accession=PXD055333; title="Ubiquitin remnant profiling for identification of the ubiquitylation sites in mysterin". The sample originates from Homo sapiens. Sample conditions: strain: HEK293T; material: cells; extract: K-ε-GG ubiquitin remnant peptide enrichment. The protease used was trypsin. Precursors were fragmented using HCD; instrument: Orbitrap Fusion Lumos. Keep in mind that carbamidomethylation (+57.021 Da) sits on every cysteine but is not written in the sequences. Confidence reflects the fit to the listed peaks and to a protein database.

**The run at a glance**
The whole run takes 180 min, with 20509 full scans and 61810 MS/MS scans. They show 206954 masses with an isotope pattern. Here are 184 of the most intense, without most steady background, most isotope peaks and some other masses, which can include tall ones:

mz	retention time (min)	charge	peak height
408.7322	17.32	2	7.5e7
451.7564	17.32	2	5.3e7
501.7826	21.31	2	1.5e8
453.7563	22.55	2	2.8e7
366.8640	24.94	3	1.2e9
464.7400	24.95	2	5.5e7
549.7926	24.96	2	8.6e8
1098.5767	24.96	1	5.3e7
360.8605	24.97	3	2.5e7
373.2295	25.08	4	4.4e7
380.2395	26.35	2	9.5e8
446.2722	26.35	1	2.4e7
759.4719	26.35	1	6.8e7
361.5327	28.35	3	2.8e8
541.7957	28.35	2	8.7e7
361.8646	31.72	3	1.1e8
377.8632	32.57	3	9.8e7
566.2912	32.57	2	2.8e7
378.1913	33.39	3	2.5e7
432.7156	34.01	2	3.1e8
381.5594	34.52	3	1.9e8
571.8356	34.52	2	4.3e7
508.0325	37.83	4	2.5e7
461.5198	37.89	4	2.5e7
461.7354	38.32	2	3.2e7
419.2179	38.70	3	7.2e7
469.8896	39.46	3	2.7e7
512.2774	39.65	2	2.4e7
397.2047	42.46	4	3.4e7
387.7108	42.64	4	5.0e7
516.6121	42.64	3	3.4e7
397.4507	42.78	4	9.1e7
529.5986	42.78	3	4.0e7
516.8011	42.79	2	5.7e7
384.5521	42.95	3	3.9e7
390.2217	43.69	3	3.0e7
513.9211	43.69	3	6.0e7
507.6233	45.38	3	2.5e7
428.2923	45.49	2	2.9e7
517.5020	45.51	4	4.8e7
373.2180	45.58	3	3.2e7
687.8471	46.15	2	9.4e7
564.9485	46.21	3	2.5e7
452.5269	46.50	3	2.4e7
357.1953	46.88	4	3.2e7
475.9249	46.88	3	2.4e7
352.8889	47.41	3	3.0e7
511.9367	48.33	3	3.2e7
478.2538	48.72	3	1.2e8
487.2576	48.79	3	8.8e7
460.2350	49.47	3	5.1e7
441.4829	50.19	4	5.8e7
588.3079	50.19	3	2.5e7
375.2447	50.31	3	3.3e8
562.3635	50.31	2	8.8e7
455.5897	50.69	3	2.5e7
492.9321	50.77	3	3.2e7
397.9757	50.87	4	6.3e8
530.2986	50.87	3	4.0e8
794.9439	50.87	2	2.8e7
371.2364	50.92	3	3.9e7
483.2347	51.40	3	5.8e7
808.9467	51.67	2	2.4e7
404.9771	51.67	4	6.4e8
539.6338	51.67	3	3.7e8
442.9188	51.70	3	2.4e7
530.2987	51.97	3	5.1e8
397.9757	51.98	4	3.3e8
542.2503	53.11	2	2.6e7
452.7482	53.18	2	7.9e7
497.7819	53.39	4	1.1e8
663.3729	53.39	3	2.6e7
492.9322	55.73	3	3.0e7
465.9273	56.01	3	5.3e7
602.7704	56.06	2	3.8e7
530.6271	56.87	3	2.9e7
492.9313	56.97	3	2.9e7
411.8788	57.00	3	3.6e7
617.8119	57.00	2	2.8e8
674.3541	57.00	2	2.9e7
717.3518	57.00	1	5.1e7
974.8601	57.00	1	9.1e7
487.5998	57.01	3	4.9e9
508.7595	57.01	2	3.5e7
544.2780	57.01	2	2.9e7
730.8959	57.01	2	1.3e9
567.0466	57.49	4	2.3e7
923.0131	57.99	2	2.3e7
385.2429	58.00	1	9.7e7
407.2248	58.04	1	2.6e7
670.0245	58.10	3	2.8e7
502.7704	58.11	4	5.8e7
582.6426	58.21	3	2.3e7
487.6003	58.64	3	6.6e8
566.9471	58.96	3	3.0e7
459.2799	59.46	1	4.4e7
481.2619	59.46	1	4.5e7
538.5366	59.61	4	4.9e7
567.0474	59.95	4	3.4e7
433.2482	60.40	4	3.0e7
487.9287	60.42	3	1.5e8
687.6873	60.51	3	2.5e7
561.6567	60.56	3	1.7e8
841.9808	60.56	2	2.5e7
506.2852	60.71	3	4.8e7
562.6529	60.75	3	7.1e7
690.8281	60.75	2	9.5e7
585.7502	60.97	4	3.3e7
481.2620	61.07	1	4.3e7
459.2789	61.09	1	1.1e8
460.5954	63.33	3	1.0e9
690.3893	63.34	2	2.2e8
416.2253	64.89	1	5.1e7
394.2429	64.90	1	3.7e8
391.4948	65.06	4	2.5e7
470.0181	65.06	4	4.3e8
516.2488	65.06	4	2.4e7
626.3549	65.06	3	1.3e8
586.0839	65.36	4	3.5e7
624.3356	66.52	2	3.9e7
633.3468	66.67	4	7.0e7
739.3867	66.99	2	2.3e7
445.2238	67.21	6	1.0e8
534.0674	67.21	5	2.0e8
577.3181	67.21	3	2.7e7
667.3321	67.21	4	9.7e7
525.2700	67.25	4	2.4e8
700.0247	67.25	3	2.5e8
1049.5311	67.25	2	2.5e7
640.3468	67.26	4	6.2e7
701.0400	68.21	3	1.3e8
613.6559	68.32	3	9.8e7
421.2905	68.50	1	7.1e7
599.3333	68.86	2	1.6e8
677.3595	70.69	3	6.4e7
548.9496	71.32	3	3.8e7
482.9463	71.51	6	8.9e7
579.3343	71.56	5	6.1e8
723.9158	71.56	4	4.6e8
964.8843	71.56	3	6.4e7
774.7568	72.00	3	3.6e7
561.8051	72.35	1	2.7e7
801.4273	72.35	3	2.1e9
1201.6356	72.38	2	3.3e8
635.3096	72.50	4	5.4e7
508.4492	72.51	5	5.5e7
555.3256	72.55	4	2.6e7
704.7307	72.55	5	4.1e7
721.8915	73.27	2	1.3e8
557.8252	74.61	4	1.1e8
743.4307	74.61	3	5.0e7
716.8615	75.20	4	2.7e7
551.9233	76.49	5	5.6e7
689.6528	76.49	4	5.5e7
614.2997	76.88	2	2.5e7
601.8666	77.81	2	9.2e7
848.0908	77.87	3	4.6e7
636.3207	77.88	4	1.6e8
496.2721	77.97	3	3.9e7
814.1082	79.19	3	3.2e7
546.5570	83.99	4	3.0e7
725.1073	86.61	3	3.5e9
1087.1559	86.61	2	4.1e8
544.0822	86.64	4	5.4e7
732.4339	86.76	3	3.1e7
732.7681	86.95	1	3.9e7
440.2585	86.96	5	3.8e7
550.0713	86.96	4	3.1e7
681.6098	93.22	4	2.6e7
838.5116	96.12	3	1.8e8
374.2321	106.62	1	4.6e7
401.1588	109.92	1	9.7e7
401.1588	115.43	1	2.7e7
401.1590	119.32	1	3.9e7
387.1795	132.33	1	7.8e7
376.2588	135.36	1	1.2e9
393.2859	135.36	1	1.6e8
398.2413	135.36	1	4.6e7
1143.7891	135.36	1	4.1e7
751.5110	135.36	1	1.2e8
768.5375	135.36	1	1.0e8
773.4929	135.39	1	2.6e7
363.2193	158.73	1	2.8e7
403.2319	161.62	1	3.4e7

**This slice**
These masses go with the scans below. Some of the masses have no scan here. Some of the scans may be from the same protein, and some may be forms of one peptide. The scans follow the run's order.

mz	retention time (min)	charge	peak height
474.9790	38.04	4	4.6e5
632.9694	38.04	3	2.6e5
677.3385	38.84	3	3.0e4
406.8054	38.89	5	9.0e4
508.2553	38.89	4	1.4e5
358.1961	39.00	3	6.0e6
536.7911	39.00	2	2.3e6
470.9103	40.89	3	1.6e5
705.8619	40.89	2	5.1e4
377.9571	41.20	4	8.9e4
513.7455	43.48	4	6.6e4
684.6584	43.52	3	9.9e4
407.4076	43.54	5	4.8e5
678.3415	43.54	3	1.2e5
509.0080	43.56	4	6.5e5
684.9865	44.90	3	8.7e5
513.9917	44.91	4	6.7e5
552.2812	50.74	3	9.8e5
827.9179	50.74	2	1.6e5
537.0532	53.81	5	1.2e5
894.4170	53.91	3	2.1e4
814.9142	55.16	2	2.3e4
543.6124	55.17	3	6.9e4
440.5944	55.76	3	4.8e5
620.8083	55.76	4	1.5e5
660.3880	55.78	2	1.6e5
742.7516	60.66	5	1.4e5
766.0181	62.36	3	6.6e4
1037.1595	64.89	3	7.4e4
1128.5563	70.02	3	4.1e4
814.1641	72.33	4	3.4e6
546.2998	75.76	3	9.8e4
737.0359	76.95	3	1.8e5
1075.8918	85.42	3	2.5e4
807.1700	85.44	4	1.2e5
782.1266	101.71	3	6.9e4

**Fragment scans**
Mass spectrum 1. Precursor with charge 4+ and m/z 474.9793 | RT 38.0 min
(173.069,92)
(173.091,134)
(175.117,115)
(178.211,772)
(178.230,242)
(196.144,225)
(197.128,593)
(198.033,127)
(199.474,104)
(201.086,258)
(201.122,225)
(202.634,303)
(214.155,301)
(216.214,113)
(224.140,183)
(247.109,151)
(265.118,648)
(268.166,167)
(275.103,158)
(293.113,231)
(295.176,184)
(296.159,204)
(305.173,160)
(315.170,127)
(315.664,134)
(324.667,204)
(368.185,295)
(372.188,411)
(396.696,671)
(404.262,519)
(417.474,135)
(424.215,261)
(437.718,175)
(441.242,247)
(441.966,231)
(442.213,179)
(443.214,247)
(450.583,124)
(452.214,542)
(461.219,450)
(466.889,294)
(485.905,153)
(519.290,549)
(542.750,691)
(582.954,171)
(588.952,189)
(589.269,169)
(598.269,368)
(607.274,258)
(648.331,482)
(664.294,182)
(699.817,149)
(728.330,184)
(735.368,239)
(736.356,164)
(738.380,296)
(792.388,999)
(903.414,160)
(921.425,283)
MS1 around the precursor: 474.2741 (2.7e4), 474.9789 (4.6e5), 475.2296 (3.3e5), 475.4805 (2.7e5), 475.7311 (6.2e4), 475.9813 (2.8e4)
ID: QLAEK(gg)EYEGSEDTRK
Reliability: 0.99
Alternative assignments: n/a
Peak labels: 792.39 y7 | 542.75 y9 2+ | 396.70 y7 2+ | 265.12 internal-EY-CO | 519.29 y4 | 452.21 y8-H2O 2+ | 404.26 y3 | 648.33 y5 | 461.22 y8 2+ | 372.19 internal-EK(gg) | 598.27 y10-H2O 2+ | 202.63 y3 2+ | 214.16 a2 | 368.19 y6 2+ | 921.43 y8 | 424.22 b4-H2O | 201.09 internal-AE | 607.27 y10 2+ | 735.37 y6 | 293.11 internal-EY | 296.16 b3-NH3 | 324.67 y5 2+ | 295.18 b3-H2O | 728.33 y11 2+ | 224.14 b2-H2O | 664.29 internal-EK(gg)EY | 903.41 y8-H2O | 275.10 internal-EY-H2O | 173.09 internal-AE-CO | 315.66 y5-H2O 2+

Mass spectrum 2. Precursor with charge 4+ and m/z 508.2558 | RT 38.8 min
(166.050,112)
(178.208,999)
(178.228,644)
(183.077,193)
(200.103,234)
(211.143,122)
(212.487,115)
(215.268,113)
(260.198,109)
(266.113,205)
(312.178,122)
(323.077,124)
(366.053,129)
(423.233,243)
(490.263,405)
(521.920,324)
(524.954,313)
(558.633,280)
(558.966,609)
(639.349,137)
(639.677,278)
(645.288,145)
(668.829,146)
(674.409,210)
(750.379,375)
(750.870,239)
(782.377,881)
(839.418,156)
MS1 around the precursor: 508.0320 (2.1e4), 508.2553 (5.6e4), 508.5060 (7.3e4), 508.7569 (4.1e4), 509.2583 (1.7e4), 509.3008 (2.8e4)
ID: AQGPLPNQHSLK(gg)GM(ox)EHR
Reliability: 0.90
Alternative assignments: n/a
Peak labels: 782.38 y12 2+ | 750.38 y12-CH4SO 2+ | 521.92 y12 3+ | 200.10 b2 | 183.08 b2-NH3 | 312.18 y2

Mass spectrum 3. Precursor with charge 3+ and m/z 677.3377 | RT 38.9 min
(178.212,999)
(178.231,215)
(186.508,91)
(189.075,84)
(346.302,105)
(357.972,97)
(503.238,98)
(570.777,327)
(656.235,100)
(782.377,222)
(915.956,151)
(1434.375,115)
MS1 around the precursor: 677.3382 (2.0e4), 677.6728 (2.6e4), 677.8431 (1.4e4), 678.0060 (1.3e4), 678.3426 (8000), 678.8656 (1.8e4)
ID: AQGPLPNQHSLK(gg)GM(ox)EHR
Reliability: 0.60
Alternative assignments: n/a
Peak labels: 782.38 y12 2+ | 915.96 y15 2+

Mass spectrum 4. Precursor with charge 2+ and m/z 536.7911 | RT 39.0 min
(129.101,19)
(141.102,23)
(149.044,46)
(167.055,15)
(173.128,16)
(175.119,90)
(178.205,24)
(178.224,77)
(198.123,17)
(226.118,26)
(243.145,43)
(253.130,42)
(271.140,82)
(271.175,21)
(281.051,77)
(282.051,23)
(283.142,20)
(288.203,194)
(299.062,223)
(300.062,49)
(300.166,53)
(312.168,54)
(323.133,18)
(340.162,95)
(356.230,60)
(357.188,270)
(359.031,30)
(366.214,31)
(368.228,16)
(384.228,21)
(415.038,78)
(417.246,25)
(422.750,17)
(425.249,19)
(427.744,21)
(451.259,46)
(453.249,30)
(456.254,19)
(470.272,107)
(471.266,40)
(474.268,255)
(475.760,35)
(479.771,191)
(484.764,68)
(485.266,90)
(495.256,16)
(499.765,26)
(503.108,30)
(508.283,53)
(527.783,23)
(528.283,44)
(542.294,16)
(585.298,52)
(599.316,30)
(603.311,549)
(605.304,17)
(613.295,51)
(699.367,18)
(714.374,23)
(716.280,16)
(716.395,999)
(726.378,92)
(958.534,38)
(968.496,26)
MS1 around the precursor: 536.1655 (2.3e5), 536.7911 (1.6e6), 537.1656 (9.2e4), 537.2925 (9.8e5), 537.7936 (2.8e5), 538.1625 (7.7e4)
ID: NK(gg)LEGEIR
Reliability: 0.99
Alternative assignments: n/a
Peak labels: 716.40 y6 | 603.31 y5 | 357.19 b2 | 474.27 y4 | 288.20 y2 | 479.77 y7 2+ | 470.27 b3 | 340.16 b2-NH3 | 175.12 y1 | 356.23 internal-K(gg)L | 300.17 b4 2+ | 585.30 y5-H2O | 528.28 precursor-NH3 2+ | 958.53 y7 | 453.25 b3-NH3 | 599.32 b4 | 417.25 y3 | 527.78 precursor-H2O 2+ | 271.18 y2-NH3 | 456.25 y4-H2O | 699.37 y6-NH3 | 542.29 internal-K(gg)LEG

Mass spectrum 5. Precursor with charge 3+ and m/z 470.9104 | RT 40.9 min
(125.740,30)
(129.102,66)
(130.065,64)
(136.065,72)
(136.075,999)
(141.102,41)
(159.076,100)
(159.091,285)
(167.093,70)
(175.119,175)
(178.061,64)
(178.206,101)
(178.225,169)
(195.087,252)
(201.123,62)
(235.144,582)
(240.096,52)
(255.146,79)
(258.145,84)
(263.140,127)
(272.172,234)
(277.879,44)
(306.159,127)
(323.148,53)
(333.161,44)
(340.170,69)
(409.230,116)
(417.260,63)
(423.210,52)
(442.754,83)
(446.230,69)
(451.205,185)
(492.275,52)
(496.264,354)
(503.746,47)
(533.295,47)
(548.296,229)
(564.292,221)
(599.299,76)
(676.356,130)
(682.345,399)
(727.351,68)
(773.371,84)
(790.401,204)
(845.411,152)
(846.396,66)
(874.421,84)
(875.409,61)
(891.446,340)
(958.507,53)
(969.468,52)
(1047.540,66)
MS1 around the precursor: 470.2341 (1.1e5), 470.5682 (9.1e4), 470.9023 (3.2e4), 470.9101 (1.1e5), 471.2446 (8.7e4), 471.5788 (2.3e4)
ID: YVTGVTNQK(gg)MR
Reliability: 0.99
Alternative assignments: n/a
Peak labels: 136.08 Y immonium | 235.14 a2 | 891.45 y6 | 548.30 y3 | 790.40 y5 | 175.12 y1 | 845.41 b8-H2O | 676.36 y4 | 263.14 b2 | 306.16 y2 | 159.08 internal-TG | 773.37 y5-NH3 | 874.42 y6-NH3 | 258.15 internal-VTG | 446.23 y6 2+ | 846.40 b8-NH3 | 1047.54 y8 | 201.12 internal-VT

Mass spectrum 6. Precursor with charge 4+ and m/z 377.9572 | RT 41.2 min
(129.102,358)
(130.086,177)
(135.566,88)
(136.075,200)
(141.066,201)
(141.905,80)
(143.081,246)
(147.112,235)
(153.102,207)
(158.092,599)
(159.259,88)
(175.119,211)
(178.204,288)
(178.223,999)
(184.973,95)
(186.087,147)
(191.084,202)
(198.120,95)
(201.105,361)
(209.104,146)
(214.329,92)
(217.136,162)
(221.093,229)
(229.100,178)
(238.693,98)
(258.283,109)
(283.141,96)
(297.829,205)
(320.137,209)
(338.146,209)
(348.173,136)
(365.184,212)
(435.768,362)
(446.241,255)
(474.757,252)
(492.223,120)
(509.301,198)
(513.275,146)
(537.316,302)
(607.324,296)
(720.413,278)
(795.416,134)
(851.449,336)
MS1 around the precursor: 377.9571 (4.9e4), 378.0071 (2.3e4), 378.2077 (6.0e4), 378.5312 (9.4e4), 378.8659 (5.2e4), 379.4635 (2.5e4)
ID: HAEPGFSLK(gg)RPR
Reliability: 0.90
Alternative assignments: n/a
Peak labels: 158.09 y1-NH3 | 435.77 y6 2+ | 175.12 y1 | 320.14 b3-H2O | 338.15 b3 | 509.30 y7 2+ | 209.10 b2 | 492.22 b5

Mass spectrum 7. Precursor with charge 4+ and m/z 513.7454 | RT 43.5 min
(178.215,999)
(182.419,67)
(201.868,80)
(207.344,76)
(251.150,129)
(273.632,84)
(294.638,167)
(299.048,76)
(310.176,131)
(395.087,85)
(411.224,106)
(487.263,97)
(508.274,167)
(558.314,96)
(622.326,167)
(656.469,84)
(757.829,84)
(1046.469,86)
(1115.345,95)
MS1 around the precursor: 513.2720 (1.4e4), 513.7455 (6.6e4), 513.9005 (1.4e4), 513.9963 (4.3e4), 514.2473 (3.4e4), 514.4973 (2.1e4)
ID: HLSK(gg)MQQNGYENPTYK
Reliability: 0.90
Alternative assignments: n/a
Peak labels: 508.27 y4 | 310.18 y2 | 251.15 b2 | 411.22 y3

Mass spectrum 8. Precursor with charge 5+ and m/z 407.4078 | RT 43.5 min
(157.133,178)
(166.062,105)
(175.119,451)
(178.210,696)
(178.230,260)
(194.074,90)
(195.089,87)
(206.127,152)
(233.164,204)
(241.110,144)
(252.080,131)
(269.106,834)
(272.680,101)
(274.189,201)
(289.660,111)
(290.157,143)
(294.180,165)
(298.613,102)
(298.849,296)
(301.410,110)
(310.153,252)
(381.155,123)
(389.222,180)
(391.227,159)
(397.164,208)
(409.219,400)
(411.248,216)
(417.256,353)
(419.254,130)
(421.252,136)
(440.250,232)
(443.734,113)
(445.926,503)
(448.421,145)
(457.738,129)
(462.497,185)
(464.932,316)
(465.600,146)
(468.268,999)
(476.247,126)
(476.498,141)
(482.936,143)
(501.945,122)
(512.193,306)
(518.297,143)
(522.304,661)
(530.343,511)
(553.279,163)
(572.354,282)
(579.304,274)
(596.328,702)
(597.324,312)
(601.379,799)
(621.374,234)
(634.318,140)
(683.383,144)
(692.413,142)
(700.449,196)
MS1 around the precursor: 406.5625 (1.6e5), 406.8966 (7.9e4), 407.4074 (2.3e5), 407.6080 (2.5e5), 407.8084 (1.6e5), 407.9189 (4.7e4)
ID: MHQDEGLRDLK(gg)QGHVR
Reliability: 0.99
Alternative assignments: n/a
Peak labels: 468.27 y4 | 269.11 b2 | 596.33 y5 | 445.93 y10 3+ | 175.12 y1 | 464.93 y11 3+ | 512.19 b4 | 579.30 y5-NH3 | 411.25 y3 | 397.16 b3 | 274.19 y2 | 206.13 y3 2+ | 241.11 a2 | 290.16 y5-NH3 2+ | 381.16 internal-HQD

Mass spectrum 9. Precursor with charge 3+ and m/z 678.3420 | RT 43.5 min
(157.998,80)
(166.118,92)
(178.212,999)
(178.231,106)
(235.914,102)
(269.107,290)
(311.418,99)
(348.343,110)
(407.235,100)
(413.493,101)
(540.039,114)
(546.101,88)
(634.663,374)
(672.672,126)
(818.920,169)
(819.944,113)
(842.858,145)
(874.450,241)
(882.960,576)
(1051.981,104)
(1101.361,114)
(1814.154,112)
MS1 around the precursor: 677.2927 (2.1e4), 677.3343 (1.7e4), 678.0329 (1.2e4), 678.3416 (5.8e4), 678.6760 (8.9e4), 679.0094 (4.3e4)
ID: MHQDEGLRDLK(gg)QGHVR
Reliability: 0.60
Alternative assignments: n/a
Peak labels: 882.96 y14 2+ | 634.66 y15 3+ | 269.11 b2 | 874.45 y14-NH3 2+ | 818.92 y13 2+ | 672.67 precursor-NH3 3+

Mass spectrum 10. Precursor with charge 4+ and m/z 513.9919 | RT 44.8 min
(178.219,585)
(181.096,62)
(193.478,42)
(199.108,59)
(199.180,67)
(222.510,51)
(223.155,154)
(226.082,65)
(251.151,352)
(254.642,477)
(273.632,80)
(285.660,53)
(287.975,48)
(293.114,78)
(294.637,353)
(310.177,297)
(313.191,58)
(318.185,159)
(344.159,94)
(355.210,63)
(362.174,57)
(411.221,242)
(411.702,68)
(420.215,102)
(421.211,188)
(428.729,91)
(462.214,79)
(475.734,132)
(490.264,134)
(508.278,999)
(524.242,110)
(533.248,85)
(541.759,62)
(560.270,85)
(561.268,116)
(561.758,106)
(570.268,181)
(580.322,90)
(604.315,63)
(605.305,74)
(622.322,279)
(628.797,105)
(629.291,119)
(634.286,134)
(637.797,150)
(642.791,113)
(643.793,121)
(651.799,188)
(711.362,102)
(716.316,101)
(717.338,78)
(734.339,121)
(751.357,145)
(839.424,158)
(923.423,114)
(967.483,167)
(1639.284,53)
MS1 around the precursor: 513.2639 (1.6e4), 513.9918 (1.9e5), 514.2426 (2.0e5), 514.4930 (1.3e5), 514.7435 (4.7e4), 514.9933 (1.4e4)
Against scan 7, this peptide measures about 0.99 Da heavier. The peaks in common include scan 7's b2, y2, y3 and y4.
ID: HLSK(gg)MQQN(deam)GYENPTYK
Reliability: 0.90
Alternative assignments: n/a
Peak labels: 508.28 y4 | 254.64 y4 2+ | 251.15 b2 | 310.18 y2 | 622.32 y5 | 411.22 y3 | 651.80 b10 2+ | 570.27 b9 2+ | 967.48 b7 | 839.42 b6 | 223.16 a2 | 751.36 y6 | 490.26 y4-H2O | 475.73 b7-NH3 2+ | 734.34 y6-NH3 | 561.27 b9-H2O 2+ | 642.79 b10-H2O 2+ | 561.76 b9-NH3 2+ | 420.22 b6 2+ | 711.36 b5 | 716.32 b11 2+ | 344.16 internal-PTY-H2O | 580.32 b4 | 533.25 b8-NH3 2+ | 293.11 internal-YE | 411.70 b6-NH3 2+ | 604.32 y5-H2O | 181.10 internal-PT-H2O | 541.76 b8 2+ | 199.11 internal-PT | 362.17 internal-PTY

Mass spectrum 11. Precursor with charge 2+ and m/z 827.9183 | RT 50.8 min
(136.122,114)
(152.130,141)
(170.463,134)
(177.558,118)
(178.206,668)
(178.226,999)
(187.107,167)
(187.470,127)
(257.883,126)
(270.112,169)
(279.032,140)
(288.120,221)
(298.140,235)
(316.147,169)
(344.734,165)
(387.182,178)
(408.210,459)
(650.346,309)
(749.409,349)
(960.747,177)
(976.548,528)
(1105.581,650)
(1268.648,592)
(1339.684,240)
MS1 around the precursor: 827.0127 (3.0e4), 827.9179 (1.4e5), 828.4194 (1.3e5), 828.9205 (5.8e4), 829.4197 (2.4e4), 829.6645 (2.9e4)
ID: VSEAYENLVK(gg)SSSK
Reliability: 0.99
Alternative assignments: n/a
Peak labels: 1105.58 y9 | 1268.65 y10 | 976.55 y8 | 408.21 y4 | 749.41 y6 | 650.35 y5 | 1339.68 y11 | 298.14 b3-H2O | 288.12 internal-SEA | 387.18 b4 | 316.15 b3 | 187.11 b2

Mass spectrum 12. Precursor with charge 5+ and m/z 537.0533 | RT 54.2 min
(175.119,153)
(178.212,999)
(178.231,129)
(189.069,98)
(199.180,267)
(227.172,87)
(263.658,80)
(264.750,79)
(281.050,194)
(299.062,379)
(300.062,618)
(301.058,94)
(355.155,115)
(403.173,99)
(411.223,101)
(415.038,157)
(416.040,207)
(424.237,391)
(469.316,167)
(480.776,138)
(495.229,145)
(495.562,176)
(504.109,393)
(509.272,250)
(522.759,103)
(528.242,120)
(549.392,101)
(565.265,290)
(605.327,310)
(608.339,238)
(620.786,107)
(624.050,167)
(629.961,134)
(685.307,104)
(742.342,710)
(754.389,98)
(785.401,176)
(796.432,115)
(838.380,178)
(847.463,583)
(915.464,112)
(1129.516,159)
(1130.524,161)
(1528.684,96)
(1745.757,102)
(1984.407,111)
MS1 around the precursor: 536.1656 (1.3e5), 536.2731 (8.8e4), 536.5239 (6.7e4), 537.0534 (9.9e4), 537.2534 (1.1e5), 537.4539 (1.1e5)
ID: GMPPQSVVCK(gg)PQEPGHFYSEHR
Reliability: 0.90
Alternative assignments: n/a
Peak labels: 742.34 y12 2+ | 565.27 y9 2+ | 509.27 internal-PPQSV | 608.34 internal-PPQSVV | 838.38 y6 | 495.56 y12 3+ 13C | 1130.52 y9 13C | 1129.52 y9 | 175.12 y1 | 495.23 y12 3+ | 528.24 y4 | 620.79 y10-H2O 2+ | 685.31 y11-NH3 2+ | 189.07 b2

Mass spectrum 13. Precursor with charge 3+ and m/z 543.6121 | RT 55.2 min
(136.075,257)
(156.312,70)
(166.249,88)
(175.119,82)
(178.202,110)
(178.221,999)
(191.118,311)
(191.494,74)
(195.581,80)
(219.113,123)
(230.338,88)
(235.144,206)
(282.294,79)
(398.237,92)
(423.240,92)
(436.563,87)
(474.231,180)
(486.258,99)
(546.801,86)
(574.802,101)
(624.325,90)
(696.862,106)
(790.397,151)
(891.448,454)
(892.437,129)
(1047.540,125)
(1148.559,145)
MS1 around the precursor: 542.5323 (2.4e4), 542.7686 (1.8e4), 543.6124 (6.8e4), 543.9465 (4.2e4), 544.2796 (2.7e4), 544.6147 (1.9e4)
Compared with scan 5, the neutral mass is about 218.11 Da heavier. The peaks in common include scan 5's y1, y5, y6 and y8.
ID: AFYVTGVTNQK(gg)MR
Reliability: 0.99
Alternative assignments: n/a
Peak labels: 891.45 y6 | 191.12 a2 | 136.08 Y immonium | 790.40 y5 | 1047.54 y8 | 219.11 b2 | 696.86 y11-H2O 2+ | 574.80 y9 2+ | 624.33 y10 2+ | 175.12 y1

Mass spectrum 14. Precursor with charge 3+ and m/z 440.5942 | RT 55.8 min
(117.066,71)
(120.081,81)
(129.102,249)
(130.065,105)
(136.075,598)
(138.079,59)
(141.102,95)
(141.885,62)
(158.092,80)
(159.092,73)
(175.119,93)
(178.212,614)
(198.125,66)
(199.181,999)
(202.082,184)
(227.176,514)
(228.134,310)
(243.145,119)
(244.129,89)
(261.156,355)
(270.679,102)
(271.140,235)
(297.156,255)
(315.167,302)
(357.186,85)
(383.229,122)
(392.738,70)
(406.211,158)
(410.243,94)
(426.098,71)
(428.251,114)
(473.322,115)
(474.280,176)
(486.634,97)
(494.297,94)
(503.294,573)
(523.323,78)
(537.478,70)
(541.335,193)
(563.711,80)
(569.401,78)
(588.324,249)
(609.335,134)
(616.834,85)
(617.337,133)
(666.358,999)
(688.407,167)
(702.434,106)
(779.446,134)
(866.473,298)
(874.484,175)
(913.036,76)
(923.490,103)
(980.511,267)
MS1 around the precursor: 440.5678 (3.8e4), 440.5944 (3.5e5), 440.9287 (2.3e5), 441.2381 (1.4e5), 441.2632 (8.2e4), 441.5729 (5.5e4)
ID: LIINSLYK(gg)NK
Reliability: 0.99
Alternative assignments: n/a
Peak labels: 199.18 a2 | 666.36 y4 | 136.08 Y immonium | 503.29 y3 | 227.18 b2 | 261.16 y2 | 228.13 internal-IN | 315.17 internal-INS | 866.47 y6 | 980.51 y7 | 297.16 internal-INS-H2O | 129.10 y1-H2O | 541.34 b5 | 202.08 internal-NS | 406.21 internal-YK(gg) | 779.45 y5 | 243.15 y2-H2O | 428.25 internal-IINS | 244.13 y2-NH3 | 357.19 internal-K(gg)N | 523.32 b5-H2O

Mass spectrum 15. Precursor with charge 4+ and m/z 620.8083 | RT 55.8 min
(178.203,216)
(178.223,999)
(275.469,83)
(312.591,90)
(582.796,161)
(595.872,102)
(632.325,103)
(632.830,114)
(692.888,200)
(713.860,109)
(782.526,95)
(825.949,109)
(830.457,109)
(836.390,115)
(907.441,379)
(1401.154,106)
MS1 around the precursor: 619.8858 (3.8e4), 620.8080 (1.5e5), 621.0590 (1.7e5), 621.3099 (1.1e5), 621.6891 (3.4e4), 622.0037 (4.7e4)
ID: GQQHASVGAAFYVTGVTNQK(gg)M(ox)R
Reliability: 0.60
Alternative assignments: n/a
Peak labels: 907.44 b10 | 582.80 y9 2+ | 836.39 b9 | 632.83 y10 2+ 13C | 713.86 y11 2+ | 632.33 y10 2+

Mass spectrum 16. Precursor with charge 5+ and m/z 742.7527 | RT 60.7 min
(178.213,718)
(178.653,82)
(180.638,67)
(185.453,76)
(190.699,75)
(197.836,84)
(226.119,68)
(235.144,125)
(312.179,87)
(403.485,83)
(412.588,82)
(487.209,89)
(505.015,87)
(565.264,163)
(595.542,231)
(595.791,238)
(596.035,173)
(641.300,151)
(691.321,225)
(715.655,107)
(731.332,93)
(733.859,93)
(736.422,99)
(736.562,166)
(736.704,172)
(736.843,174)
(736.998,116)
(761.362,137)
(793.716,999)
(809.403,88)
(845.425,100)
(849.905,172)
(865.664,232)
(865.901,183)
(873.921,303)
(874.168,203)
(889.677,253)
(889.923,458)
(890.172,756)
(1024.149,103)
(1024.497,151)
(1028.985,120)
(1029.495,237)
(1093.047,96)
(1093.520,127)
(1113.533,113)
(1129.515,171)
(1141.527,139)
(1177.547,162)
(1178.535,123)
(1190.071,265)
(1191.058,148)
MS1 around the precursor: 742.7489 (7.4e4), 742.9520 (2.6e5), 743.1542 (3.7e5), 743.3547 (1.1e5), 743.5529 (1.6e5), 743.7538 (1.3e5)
ID: GPPPEYPFK(gg)GM(ox)PPQSVVCKPQEPGHFYSEHR
Reliability: 0.60
Alternative assignments: n/a
Peak labels: 793.72 y20 3+ | 1190.07 y20 2+ | 1029.50 y17 2+ 13C | 691.32 y5 | 1129.52 y9 | 565.26 y9 2+ | 641.30 b6 | 1141.53 y19 2+ | 761.36 y19 3+ | 1028.99 y17 2+ | 312.18 y2

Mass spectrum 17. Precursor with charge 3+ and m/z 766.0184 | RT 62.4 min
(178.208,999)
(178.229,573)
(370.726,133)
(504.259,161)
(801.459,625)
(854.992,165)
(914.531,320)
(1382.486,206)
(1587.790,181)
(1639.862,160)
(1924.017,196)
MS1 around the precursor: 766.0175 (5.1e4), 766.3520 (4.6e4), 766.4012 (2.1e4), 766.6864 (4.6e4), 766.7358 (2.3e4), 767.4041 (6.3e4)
ID: LKDEDDEDDCFILEK(gg)AAR
Reliability: 0.60
Alternative assignments: n/a
Peak labels: 801.46 y6 | 914.53 y7 | 1382.49 b11

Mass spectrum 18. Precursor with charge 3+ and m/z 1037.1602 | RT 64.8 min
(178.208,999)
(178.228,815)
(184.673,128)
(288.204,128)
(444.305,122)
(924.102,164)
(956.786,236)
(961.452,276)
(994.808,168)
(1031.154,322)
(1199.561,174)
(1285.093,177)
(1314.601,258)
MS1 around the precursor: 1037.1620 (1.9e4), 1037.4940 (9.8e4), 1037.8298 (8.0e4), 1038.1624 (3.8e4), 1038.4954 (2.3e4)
ID: EIVAQHTK(gg)EWSEMINTHSAEEQEIR
Reliability: 0.60
Alternative assignments: n/a
Peak labels: 1031.15 precursor-H2O 3+ | 961.45 y8 | 1285.09 y20 2+ | 1199.56 y10 | 288.20 y2

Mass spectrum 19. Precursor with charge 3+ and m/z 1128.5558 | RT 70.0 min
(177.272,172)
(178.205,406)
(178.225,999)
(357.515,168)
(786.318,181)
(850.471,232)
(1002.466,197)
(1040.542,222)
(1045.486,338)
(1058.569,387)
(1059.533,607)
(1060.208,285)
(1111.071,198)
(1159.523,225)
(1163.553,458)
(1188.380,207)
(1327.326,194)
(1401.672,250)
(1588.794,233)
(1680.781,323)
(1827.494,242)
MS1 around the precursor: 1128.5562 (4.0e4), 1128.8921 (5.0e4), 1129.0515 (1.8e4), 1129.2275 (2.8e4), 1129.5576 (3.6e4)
ID: AHPPVTSAPLSPPQPNDLYK(gg)NPTSSSEFYK
Reliability: 0.60
Alternative assignments: n/a
Peak labels: 1163.55 y19 2+ | 1058.57 b11 | 1045.49 y9 | 1401.67 y11 | 1159.52 y10 | 1040.54 b11-H2O | 1002.47 y16 2+

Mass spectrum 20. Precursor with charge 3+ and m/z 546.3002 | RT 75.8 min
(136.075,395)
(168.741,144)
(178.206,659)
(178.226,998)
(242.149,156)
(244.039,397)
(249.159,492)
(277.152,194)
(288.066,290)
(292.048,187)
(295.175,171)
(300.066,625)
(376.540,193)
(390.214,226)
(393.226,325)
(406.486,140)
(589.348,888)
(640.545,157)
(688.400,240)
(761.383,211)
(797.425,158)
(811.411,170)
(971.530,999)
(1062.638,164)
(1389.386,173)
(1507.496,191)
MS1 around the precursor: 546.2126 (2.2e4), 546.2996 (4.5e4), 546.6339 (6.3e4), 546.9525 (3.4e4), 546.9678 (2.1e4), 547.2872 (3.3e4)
ID: LYFK(gg)PIGDPVFAR
Reliability: 0.90
Alternative assignments: n/a
Peak labels: 971.53 y9 | 589.35 y5 | 249.16 a2 | 136.08 Y immonium | 393.23 y3 | 390.21 internal-FK(gg) | 761.38 y7 | 277.15 b2 | 295.18 y5 2+

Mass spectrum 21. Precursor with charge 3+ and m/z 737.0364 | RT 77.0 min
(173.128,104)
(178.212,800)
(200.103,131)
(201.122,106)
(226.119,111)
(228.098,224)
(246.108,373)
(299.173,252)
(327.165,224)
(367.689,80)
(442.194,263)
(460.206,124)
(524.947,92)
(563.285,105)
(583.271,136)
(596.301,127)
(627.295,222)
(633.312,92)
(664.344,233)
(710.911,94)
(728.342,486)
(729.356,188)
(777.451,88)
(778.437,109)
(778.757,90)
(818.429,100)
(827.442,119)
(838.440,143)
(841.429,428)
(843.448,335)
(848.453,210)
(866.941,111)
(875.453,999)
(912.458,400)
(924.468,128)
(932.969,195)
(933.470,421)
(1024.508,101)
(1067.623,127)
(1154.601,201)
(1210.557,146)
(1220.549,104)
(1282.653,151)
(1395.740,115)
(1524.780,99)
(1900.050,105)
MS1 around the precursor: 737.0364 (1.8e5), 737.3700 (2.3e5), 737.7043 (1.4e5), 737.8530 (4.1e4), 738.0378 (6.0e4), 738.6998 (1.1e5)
ID: SGTVDPQELQK(gg)ALTTM(ox)GFR
Reliability: 0.99
Alternative assignments: n/a
Peak labels: 875.45 y14 2+ | 728.34 y6 | 841.43 y7 | 933.47 y15 2+ 13C | 912.46 y8 | 246.11 b3 | 442.19 b5-H2O | 664.34 y6-CH4SO | 228.10 b3-H2O | 327.17 b4-H2O | 627.30 y5 | 1154.60 y9 | 932.97 y15 2+ | 1282.65 y10 | 838.44 internal-PQELQK(gg) | 924.47 y15-NH3 2+ | 596.30 internal-PQELQ | 460.21 b5 | 1395.74 y11 | 226.12 internal-PQ | 866.94 y14-NH3 2+ | 201.12 internal-TV | 173.13 internal-TV-CO | 1024.51 y17-NH3 2+ | 1524.78 y12 | 633.31 y10-NH3 2+

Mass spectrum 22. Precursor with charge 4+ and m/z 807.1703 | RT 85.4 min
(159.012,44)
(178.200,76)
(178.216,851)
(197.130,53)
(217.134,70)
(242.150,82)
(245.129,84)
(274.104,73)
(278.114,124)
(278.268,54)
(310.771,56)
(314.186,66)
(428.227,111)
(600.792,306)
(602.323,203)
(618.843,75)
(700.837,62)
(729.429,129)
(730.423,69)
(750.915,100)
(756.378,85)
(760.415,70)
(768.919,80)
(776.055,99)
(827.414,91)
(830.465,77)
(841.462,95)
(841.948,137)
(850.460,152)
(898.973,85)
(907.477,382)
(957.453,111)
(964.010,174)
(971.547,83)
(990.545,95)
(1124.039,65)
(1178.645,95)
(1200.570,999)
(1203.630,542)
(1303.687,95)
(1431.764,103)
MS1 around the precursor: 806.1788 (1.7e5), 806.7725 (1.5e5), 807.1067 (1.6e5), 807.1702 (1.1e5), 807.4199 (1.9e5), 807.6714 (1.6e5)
ID: AK(gg)NPTDKPVIGISTYNIVPFEAGQYFNK
Reliability: 0.85
Alternative assignments: n/a
Peak labels: 1200.57 y10 | 907.48 b16 2+ | 600.79 y10 2+ | 964.01 b17 2+ | 850.46 b15 2+ | 841.95 b15-NH3 2+ | 278.11 internal-YN | 428.23 b3 | 1178.65 b10 | 841.46 b15-H2O 2+ | 827.41 y7 | 898.97 b16-NH3 2+ | 756.38 y6 | 245.13 internal-PF | 768.92 b14 2+ | 217.13 internal-PF-CO | 760.42 b14-NH3 2+ | 314.19 b2 | 197.13 internal-PV

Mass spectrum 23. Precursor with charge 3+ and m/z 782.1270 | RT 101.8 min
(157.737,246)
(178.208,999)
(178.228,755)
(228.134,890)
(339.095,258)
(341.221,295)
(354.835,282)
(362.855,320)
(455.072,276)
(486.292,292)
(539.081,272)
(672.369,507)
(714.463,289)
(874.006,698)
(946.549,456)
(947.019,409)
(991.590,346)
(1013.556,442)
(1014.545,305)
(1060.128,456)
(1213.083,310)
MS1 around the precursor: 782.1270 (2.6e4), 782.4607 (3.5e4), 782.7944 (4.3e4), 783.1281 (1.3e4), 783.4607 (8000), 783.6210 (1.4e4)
ID: VQLISGPPAK(gg)LLLIDWPELK
Reliability: 0.90
Alternative assignments: n/a
Peak labels: 228.13 b2 | 874.01 y14 2+ | 672.37 y5 | 1013.56 y8 | 341.22 b3 | 486.29 y4

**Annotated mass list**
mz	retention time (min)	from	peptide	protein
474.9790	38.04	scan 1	QLAEK(gg)EYEGSEDTRK	AMOT
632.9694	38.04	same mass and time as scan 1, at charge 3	QLAEK(gg)EYEGSEDTRK	AMOT
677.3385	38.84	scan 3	AQGPLPNQHSLK(gg)GM(ox)EHR (uncertain)	AMOT, if the peptide is right
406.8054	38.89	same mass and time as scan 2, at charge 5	AQGPLPNQHSLK(gg)GM(ox)EHR	AMOT
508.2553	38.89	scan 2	AQGPLPNQHSLK(gg)GM(ox)EHR	AMOT
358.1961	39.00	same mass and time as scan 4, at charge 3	NK(gg)LEGEIR	AMOT (or a close relative)
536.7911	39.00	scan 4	NK(gg)LEGEIR	AMOT (or a close relative)
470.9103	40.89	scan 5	YVTGVTNQK(gg)MR	AMOT
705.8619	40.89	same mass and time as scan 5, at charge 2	YVTGVTNQK(gg)MR	AMOT
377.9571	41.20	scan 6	HAEPGFSLK(gg)RPR	PKMYT1
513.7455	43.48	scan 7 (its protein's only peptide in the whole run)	HLSK(gg)MQQNGYENPTYK	APP (rests on one peptide)
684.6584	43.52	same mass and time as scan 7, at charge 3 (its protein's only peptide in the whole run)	HLSK(gg)MQQNGYENPTYK	APP (rests on one peptide)
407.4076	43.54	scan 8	MHQDEGLRDLK(gg)QGHVR	AMOT
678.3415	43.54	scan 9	MHQDEGLRDLK(gg)QGHVR (uncertain)	AMOT, if the peptide is right
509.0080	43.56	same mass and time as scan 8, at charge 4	MHQDEGLRDLK(gg)QGHVR	AMOT
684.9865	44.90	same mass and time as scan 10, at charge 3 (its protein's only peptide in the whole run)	HLSK(gg)MQQN(deam)GYENPTYK	APP (rests on one peptide)
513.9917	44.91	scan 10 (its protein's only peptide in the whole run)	HLSK(gg)MQQN(deam)GYENPTYK	APP (rests on one peptide)
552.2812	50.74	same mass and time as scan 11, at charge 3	VSEAYENLVK(gg)SSSK	AMOT
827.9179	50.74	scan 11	VSEAYENLVK(gg)SSSK	AMOT
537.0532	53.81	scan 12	GMPPQSVVCK(gg)PQEPGHFYSEHR	AMOT
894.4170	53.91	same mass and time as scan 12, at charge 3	GMPPQSVVCK(gg)PQEPGHFYSEHR	AMOT
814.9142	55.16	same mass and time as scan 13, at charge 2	AFYVTGVTNQK(gg)MR	AMOT
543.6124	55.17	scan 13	AFYVTGVTNQK(gg)MR	AMOT
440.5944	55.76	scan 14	LIINSLYK(gg)NK	HSP90B1
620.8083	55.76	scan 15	GQQHASVGAAFYVTGVTNQK(gg)M(ox)R (uncertain)	AMOT, if the peptide is right
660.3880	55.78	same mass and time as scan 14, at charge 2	LIINSLYK(gg)NK	HSP90B1
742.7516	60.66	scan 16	GPPPEYPFK(gg)GM(ox)PPQSVVCKPQEPGHFYSEHR (uncertain)	AMOT, if the peptide is right
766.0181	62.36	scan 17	LKDEDDEDDCFILEK(gg)AAR (uncertain)	SMCHD1, if the peptide is right
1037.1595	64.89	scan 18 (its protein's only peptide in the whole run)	EIVAQHTK(gg)EWSEMINTHSAEEQEIR (uncertain)	PLCB4, if the peptide is right (rests on one peptide)
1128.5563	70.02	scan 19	AHPPVTSAPLSPPQPNDLYK(gg)NPTSSSEFYK (uncertain)	AMOT, if the peptide is right
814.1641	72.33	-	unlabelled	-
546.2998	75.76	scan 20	LYFK(gg)PIGDPVFAR	SMCHD1
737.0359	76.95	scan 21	SGTVDPQELQK(gg)ALTTM(ox)GFR	SRI
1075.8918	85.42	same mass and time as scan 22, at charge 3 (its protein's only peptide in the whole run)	AK(gg)NPTDKPVIGISTYNIVPFEAGQYFNK	COX11 (rests on one peptide)
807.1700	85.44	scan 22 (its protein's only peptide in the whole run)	AK(gg)NPTDKPVIGISTYNIVPFEAGQYFNK	COX11 (rests on one peptide)
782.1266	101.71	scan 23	VQLISGPPAK(gg)LLLIDWPELK	SMCHD1

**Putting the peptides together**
- Scans 1, 2, 4, 5, 8, 11, 12 and 13: 8 peptides of Angiomotin (AMOT, Q4VCS5). These scans cover residues 130-142, 157-172, 220-236, 246-267, 472-485, 495-502 and 521-535 of its 1084 residues. 1 of the peptides could also come from a close relative. Scans 3, 9, 15, 16 and 19 may belong here too.
- Scans 20 and 23: 2 peptides of Structural maintenance of chromosomes flexible hinge domain-containing protein 1 (SMCHD1, A6NHR9). These scans cover residues 1247-1266 and 1799-1811 of its 2005 residues. Scan 17 may belong here too.